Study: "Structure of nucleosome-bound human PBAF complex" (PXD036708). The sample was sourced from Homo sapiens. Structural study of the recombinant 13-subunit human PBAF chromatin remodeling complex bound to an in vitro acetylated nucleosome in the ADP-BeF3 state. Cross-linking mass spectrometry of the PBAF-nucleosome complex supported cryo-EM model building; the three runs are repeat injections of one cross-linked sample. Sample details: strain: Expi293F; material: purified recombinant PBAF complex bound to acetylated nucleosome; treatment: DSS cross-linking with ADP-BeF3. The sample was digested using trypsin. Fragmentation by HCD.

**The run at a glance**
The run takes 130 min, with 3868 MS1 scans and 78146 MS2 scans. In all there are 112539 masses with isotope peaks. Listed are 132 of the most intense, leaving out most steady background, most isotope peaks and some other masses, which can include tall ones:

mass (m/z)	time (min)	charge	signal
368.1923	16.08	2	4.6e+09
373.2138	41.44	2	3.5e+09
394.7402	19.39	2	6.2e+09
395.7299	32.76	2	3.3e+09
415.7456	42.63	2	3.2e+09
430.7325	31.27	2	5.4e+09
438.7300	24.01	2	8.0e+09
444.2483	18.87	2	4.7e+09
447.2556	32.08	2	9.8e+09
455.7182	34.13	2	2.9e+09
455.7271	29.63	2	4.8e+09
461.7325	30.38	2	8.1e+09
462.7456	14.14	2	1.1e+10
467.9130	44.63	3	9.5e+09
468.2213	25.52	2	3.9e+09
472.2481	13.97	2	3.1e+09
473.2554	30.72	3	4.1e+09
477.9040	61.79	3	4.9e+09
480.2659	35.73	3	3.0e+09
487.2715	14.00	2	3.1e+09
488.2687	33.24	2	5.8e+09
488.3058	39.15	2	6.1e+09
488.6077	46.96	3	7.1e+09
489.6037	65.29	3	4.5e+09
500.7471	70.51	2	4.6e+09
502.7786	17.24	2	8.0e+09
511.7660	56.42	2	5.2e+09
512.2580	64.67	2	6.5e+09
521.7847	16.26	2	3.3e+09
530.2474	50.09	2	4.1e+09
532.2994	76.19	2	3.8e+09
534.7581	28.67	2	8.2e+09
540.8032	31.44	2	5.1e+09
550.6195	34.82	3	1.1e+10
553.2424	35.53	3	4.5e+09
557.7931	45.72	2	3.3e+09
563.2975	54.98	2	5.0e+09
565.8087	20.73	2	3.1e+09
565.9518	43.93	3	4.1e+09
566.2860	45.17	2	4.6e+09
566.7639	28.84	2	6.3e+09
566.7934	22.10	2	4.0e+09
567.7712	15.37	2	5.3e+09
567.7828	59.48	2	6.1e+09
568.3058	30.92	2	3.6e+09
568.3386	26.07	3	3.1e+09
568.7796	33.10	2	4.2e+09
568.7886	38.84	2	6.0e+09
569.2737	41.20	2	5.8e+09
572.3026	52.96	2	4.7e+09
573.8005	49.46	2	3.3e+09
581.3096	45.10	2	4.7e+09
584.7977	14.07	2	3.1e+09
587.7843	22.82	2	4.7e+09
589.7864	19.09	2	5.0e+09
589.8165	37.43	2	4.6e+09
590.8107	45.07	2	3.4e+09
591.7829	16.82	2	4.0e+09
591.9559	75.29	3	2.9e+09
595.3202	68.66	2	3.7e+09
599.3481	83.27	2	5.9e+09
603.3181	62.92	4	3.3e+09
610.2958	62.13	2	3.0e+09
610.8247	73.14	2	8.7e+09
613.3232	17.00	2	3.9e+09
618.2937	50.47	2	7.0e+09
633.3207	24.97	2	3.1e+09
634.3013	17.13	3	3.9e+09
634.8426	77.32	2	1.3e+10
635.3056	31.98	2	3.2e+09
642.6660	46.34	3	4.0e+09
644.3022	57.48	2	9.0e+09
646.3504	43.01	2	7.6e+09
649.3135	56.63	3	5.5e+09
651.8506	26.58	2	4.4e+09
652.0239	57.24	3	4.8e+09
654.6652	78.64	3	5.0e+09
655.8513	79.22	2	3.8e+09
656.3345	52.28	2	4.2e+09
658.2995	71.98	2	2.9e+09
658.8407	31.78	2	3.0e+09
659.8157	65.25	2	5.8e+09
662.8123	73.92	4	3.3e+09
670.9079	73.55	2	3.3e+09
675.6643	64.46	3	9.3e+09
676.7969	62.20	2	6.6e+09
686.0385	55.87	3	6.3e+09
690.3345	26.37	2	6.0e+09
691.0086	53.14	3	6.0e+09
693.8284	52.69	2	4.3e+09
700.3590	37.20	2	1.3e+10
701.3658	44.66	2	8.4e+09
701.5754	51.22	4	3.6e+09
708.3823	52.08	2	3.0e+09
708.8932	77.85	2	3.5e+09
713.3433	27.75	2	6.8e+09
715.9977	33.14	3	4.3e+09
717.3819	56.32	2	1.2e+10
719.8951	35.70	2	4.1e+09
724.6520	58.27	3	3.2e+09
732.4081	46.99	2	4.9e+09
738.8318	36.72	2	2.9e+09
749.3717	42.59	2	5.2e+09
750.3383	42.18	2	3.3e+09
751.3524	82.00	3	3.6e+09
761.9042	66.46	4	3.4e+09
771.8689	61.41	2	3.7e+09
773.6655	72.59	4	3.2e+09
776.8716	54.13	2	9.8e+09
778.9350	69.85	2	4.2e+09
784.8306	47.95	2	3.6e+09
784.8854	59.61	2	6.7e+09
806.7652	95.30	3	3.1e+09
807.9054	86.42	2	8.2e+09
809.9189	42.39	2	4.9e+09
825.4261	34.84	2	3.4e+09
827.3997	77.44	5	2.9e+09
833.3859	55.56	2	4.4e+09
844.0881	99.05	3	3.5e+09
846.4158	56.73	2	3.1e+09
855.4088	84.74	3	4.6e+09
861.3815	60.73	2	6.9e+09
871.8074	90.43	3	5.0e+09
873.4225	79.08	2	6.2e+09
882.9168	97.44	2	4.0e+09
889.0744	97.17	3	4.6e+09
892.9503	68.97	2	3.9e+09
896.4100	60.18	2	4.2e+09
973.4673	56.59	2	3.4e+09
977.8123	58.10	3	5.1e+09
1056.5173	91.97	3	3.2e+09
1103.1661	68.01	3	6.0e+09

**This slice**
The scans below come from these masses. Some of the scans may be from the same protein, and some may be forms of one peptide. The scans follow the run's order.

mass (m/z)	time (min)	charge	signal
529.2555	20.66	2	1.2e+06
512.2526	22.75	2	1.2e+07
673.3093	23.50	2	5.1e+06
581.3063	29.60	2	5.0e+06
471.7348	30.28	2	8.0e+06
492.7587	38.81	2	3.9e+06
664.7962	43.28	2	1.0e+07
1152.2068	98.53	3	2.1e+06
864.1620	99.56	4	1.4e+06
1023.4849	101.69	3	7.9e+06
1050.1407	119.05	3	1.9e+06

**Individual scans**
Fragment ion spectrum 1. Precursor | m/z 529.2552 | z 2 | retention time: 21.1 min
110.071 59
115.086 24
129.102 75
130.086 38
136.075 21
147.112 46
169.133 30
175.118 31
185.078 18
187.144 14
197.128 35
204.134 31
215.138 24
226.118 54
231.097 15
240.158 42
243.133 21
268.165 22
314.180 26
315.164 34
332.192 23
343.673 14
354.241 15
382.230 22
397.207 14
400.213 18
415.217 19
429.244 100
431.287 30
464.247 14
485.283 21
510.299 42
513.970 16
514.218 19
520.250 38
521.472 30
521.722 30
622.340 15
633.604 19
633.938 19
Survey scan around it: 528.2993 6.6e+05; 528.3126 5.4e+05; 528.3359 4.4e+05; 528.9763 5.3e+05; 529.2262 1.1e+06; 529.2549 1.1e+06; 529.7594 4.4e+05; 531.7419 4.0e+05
Peptide candidates:
1. EELHNM(ox)LR (0.90)
Fragment ions:
m/z 110.071: immonium H
m/z 175.118: y1
m/z 231.097: a2
m/z 343.673: y5^2+
m/z 400.213: y6^2+
m/z 485.283: y4-CH4SO
m/z 520.250: precursor-H2O^2+
m/z 622.340: y5-CH4SO

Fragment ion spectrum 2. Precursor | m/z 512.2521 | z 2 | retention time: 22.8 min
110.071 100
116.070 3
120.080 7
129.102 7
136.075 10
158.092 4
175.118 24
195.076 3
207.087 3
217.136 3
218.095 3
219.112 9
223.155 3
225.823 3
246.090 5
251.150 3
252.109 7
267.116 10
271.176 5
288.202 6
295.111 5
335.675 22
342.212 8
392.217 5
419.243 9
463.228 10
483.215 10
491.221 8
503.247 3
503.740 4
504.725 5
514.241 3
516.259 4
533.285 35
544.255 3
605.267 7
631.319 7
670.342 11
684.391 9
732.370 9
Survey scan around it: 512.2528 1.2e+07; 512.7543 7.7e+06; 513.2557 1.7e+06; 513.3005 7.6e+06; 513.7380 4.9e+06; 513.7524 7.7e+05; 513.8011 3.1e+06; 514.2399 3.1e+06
Peptide candidates:
1. (pyro)-EELHNMLR (0.75)
Fragment ions:
m/z 110.071: immonium H
m/z 158.092: y1-NH3
m/z 175.118: y1
m/z 218.095: int(NM-CO)
m/z 223.155: int(LH-CO)
m/z 246.090: int(NM)
m/z 251.150: int(LH)
m/z 252.109: int(HN)
m/z 271.176: y2-NH3
m/z 288.202: y2
m/z 335.675: y5^2+
m/z 392.217: y6^2+
m/z 419.243: y3
m/z 463.228: a4
m/z 491.221: b4
m/z 503.247: precursor-H2O^2+
m/z 503.740: precursor-NH3^2+
m/z 516.259: y4-NH3
m/z 533.285: y4
m/z 605.267: b5
m/z 670.342: y5

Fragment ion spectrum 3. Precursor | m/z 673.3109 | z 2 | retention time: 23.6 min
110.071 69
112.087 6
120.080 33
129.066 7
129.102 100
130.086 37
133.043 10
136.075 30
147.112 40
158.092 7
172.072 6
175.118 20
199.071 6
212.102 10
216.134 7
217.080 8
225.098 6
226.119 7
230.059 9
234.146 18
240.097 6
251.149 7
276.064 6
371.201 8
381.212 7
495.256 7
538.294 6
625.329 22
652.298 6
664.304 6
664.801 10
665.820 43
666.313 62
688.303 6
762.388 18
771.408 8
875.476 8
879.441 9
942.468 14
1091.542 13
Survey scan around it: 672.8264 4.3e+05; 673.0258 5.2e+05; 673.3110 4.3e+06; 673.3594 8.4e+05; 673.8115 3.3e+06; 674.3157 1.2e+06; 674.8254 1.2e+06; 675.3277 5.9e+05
Peptide candidates:
1. C(cam)DKGNLYNFSK (0.99)
Fragment ions:
m/z 120.080: immonium F
m/z 129.102: y1-H2O
m/z 130.086: y1-NH3
m/z 133.043: a1
m/z 136.075: immonium Y
m/z 147.112: y1
m/z 216.134: y2-H2O
m/z 234.146: y2
m/z 276.064: b2
m/z 381.212: y3
m/z 495.256: y4
m/z 664.304: precursor-H2O^2+
m/z 664.801: precursor-NH3^2+
m/z 688.303: b6
m/z 771.408: y6
m/z 942.468: y8

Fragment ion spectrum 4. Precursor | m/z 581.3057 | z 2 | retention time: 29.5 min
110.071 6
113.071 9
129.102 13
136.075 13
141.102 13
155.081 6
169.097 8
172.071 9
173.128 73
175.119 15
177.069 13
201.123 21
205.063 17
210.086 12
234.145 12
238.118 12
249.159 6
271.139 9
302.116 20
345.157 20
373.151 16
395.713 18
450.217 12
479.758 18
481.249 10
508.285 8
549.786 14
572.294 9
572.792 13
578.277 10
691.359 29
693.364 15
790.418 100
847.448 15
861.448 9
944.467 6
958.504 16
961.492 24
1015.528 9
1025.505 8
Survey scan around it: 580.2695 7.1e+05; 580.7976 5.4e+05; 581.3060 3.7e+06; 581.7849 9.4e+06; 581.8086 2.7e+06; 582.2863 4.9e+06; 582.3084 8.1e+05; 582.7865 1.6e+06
Peptide candidates:
1. SLNGVLQSESK (0.99)
Fragment ions:
m/z 129.102: y1-H2O
m/z 172.071: int(NG)
m/z 173.128: a2
m/z 201.123: b2
m/z 234.145: y2
m/z 271.139: int(NGV)
m/z 395.713: y7^2+
m/z 450.217: y4
m/z 481.249: y9^2+
m/z 572.792: precursor-NH3^2+
m/z 578.277: y5
m/z 691.359: y6
m/z 847.448: y8
m/z 944.467: y9-NH3
m/z 961.492: y9

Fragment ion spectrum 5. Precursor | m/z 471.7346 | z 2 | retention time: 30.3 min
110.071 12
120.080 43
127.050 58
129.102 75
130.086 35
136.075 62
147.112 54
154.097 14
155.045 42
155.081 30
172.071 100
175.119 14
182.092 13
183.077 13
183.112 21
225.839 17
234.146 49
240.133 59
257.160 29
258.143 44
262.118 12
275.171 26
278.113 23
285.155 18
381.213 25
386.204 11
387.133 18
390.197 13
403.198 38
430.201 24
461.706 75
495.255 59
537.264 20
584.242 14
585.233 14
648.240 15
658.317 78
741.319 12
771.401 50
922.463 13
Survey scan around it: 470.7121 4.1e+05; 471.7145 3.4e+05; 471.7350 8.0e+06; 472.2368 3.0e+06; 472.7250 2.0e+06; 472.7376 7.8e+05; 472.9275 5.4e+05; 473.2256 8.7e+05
Compared with scan 3, the neutral mass is about 403.15 Da lighter. Recurring here: that scan's y1, y2, y3, y4 and y6. Moved by the same mass: that scan's b6 to 285.155 (b3 here).
Peptide candidates:
1. GNLYNFSK (0.99)
Fragment ions:
m/z 120.080: immonium F
m/z 129.102: y1-H2O
m/z 130.086: y1-NH3
m/z 136.075: immonium Y
m/z 147.112: y1
m/z 155.045: b2-NH3
m/z 172.071: b2
m/z 234.146: y2
m/z 257.160: a3
m/z 262.118: int(NF)
m/z 278.113: int(YN)
m/z 285.155: b3
m/z 381.213: y3
m/z 386.204: y6^2+
m/z 495.255: y4
m/z 658.317: y5
m/z 771.401: y6

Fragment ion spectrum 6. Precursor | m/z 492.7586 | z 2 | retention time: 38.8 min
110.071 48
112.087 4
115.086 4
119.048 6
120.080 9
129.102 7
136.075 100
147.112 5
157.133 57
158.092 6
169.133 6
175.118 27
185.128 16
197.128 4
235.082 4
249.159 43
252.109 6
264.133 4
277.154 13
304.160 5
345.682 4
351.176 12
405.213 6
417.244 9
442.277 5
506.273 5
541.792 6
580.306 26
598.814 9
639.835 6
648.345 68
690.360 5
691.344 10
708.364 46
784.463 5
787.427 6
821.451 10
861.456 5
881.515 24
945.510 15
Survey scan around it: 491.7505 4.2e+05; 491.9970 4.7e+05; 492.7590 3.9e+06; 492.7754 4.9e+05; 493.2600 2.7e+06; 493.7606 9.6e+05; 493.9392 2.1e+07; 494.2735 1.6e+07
Peptide candidates:
1. YLQYLER (0.99)
Fragment ions:
m/z 112.087: immonium R-NH3
m/z 136.075: immonium Y
m/z 158.092: y1-NH3
m/z 175.118: y1
m/z 249.159: a2
m/z 277.154: b2
m/z 304.160: y2
m/z 345.682: y5-H2O^2+
m/z 405.213: b3
m/z 417.244: y3
m/z 580.306: y4
m/z 690.360: y5-H2O
m/z 691.344: y5-NH3
m/z 708.364: y5
m/z 821.451: y6

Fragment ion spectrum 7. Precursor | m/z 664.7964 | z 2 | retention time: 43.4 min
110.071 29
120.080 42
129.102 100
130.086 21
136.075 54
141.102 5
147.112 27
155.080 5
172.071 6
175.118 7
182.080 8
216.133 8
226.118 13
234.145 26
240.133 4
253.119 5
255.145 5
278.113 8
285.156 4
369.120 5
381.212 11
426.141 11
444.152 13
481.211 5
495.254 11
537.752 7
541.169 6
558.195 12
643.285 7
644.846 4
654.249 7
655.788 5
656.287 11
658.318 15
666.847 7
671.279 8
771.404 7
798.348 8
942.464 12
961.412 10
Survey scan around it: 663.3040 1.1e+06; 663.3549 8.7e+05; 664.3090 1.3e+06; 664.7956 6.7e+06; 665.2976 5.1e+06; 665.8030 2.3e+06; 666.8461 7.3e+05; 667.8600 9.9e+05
Against scan 3, the neutral mass is about 17.03 Da lighter. Shared peaks include scan 3's y1, y2, y3, y4, y6 and y8. Shifted by that mass: scan 3's b6 to 671.279.
Peptide candidates:
1. C(pyrocam)DKGNLYNFSK (0.70)
Fragment ions:
m/z 120.080: immonium F
m/z 129.102: y1-H2O
m/z 130.086: y1-NH3
m/z 136.075: immonium Y
m/z 147.112: y1
m/z 172.071: int(GN)
m/z 216.133: y2-H2O
m/z 234.145: y2
m/z 278.113: int(YN)
m/z 285.156: int(GNL)
m/z 369.120: b3-H2O
m/z 381.212: y3
m/z 426.141: b4-H2O
m/z 444.152: b4
m/z 495.254: y4
m/z 541.169: b5-NH3
m/z 558.195: b5
m/z 643.285: a6
m/z 654.249: b6-NH3
m/z 655.788: precursor-H2O^2+
m/z 656.287: precursor-NH3^2+
m/z 658.318: y5
m/z 671.279: b6
m/z 771.404: y6
m/z 942.464: y8

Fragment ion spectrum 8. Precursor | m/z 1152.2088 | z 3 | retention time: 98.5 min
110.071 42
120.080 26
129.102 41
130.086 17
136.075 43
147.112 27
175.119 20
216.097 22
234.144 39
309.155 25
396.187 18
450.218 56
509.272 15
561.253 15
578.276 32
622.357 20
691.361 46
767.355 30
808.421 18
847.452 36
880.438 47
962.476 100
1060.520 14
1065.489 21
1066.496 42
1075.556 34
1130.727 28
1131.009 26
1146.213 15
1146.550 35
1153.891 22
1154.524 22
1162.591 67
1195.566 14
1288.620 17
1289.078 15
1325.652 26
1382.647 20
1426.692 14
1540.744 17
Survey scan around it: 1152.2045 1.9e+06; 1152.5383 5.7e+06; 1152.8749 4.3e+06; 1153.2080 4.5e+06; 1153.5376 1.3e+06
Against scan 4, the neutral mass is about 2293.01 Da heavier. Shared peaks include that scan's y2, y4, y5, y6 and y8.
Peptide candidates:
1. EEPPNSLLGETSGAGSSGMLNTYSLN(deam)GVLQSESK (0.90)
Fragment ions:
m/z 129.102: y1-H2O
m/z 130.086: y1-NH3
m/z 136.075: immonium Y
m/z 147.112: y1
m/z 216.097: int(NT)
m/z 234.144: y2
m/z 309.155: int(PPN)
m/z 396.187: int(PPNS)
m/z 450.218: y4
m/z 509.272: int(PPNSL)
m/z 561.253: y5-NH3
m/z 578.276: y5
m/z 622.357: int(PPNSLL)
m/z 691.361: y6
m/z 767.355: b7
m/z 847.452: y8
m/z 880.438: b8
m/z 962.476: y9
m/z 1066.496: b10
m/z 1075.556: y10
m/z 1146.213: precursor-H2O^3+
m/z 1146.550: precursor-H2O^3+ isotope
m/z 1162.591: y11
m/z 1325.652: y12
m/z 1382.647: b14
m/z 1426.692: y13
m/z 1540.744: y14

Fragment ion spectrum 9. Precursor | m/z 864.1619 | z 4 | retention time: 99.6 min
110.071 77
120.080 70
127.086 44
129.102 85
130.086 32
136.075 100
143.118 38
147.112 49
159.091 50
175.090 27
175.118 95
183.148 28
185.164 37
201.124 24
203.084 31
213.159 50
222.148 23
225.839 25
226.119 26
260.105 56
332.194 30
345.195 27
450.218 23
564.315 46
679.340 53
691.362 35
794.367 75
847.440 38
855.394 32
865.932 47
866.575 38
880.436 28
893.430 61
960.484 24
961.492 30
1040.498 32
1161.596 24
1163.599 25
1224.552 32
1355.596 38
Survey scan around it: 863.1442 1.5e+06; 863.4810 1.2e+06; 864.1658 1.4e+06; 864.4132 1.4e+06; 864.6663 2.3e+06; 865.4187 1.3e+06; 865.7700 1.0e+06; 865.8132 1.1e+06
Relative to scan 8, this peptide measures about 0.99 Da lighter. Shared peaks include that scan's b8, y1, y4, y6 and y8. Moved by the same mass: that scan's y9 to 961.492, y11 to 1161.596.
Peptide candidates:
1. EEPPNSLLGETSGAGSSGMLNTYSLNGVLQSESK (0.60)
Fragment ions:
m/z 129.102: y1-H2O
m/z 130.086: y1-NH3
m/z 136.075: immonium Y
m/z 147.112: y1
m/z 450.218: y4
m/z 691.362: y6
m/z 847.440: y8
m/z 880.436: b8
m/z 961.492: y9
m/z 1161.596: y11

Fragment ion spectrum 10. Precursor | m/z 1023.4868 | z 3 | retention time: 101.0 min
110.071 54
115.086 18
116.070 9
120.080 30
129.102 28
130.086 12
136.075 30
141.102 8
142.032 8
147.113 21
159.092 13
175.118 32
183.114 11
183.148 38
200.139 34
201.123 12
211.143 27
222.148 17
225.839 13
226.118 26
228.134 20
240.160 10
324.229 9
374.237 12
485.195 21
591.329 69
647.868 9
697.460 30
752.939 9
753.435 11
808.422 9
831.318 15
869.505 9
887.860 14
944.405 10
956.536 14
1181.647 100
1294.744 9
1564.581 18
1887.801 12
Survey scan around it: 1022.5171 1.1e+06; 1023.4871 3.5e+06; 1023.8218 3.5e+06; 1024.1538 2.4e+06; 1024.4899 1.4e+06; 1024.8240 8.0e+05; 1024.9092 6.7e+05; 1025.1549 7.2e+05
Peptide candidates:
1. NISSDDSEDGLDDSNPLLPQSGDPLIQVK (0.90)
Fragment ions:
m/z 129.102: y1-H2O
m/z 130.086: y1-NH3
m/z 147.113: y1
m/z 183.114: int(IS-H2O)
m/z 183.148: int(PL-CO)
m/z 200.139: a2
m/z 201.123: int(IS)
m/z 211.143: int(PL)
m/z 226.118: int(PQ)
m/z 228.134: b2
m/z 324.229: int(PLL)
m/z 374.237: y3
m/z 485.195: int(PQSGD)
m/z 591.329: y11^2+
m/z 647.868: y12^2+
m/z 697.460: y6
m/z 752.939: y14^2+
m/z 753.435: y14^2+ isotope
m/z 869.505: y8
m/z 956.536: y9
m/z 1181.647: y11
m/z 1294.744: y12
m/z 1564.581: b15
m/z 1887.801: b18

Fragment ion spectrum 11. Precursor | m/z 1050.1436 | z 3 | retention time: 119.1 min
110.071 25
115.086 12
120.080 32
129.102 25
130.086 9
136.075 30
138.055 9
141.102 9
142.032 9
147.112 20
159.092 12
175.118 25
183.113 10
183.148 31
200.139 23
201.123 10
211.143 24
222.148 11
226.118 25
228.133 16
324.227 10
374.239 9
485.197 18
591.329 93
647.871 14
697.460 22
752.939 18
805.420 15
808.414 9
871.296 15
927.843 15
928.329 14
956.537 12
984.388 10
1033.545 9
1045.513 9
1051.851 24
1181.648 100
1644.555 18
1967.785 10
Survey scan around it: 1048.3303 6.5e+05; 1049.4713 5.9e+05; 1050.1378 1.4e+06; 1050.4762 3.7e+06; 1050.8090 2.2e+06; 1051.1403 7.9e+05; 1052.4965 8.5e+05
Peptide candidates:
1. NIS(ph)SDDSEDGLDDSNPLLPQSGDPLIQVK (0.25)
2. NISS(ph)DDSEDGLDDSNPLLPQSGDPLIQVK (0.25)
3. NISSDDS(ph)EDGLDDSNPLLPQSGDPLIQVK (0.25)
4. NISSDDSEDGLDDS(ph)NPLLPQSGDPLIQVK (0.10)
These differ only in where the modification sits.
Fragment ions, assuming the first:
m/z 129.102: y1-H2O
m/z 130.086: y1-NH3
m/z 147.112: y1
m/z 183.148: int(PL-CO)
m/z 200.139: a2
m/z 211.143: int(PL)
m/z 226.118: int(PQ)
m/z 228.133: b2
m/z 324.227: int(PLL)
m/z 374.239: y3
m/z 485.197: int(PQSGD)
m/z 591.329: y11^2+
m/z 647.871: y12^2+
m/z 697.460: y6
m/z 752.939: y14^2+
m/z 956.537: y9
m/z 1181.648: y11
m/z 1644.555: b15
m/z 1967.785: b18

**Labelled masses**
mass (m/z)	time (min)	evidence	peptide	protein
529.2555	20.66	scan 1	EELHNM(ox)LR	INO80
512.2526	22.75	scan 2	(pyro)-EELHNMLR (uncertain)	INO80, if the peptide is right
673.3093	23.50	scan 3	C(cam)DKGNLYNFSK	INO80
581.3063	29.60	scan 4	SLNGVLQSESK	INO80
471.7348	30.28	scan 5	GNLYNFSK	INO80
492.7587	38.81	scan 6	YLQYLER	INO80
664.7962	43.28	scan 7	C(pyrocam)DKGNLYNFSK (uncertain)	INO80, if the peptide is right
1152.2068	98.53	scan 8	EEPPNSLLGETSGAGSSGMLNTYSLN(deam)GVLQSESK	INO80
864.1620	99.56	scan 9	EEPPNSLLGETSGAGSSGMLNTYSLNGVLQSESK (uncertain)	INO80, if the peptide is right
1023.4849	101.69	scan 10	NISSDDSEDGLDDSNPLLPQSGDPLIQVK	INO80
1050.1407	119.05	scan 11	NIS(ph)SDDSEDGLDDSNPLLPQSGDPLIQVK (site uncertain)	INO80

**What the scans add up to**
- Scans 1, 3, 4, 5, 6, 8, 10 and 11: 7 peptides of Chromatin-remodeling ATPase INO80 (INO80, Q9ULG1). These scans cover residues 21-27, 45-118 and 155-162 of its 1556 residues. Scans 2, 7 and 9 may belong here too.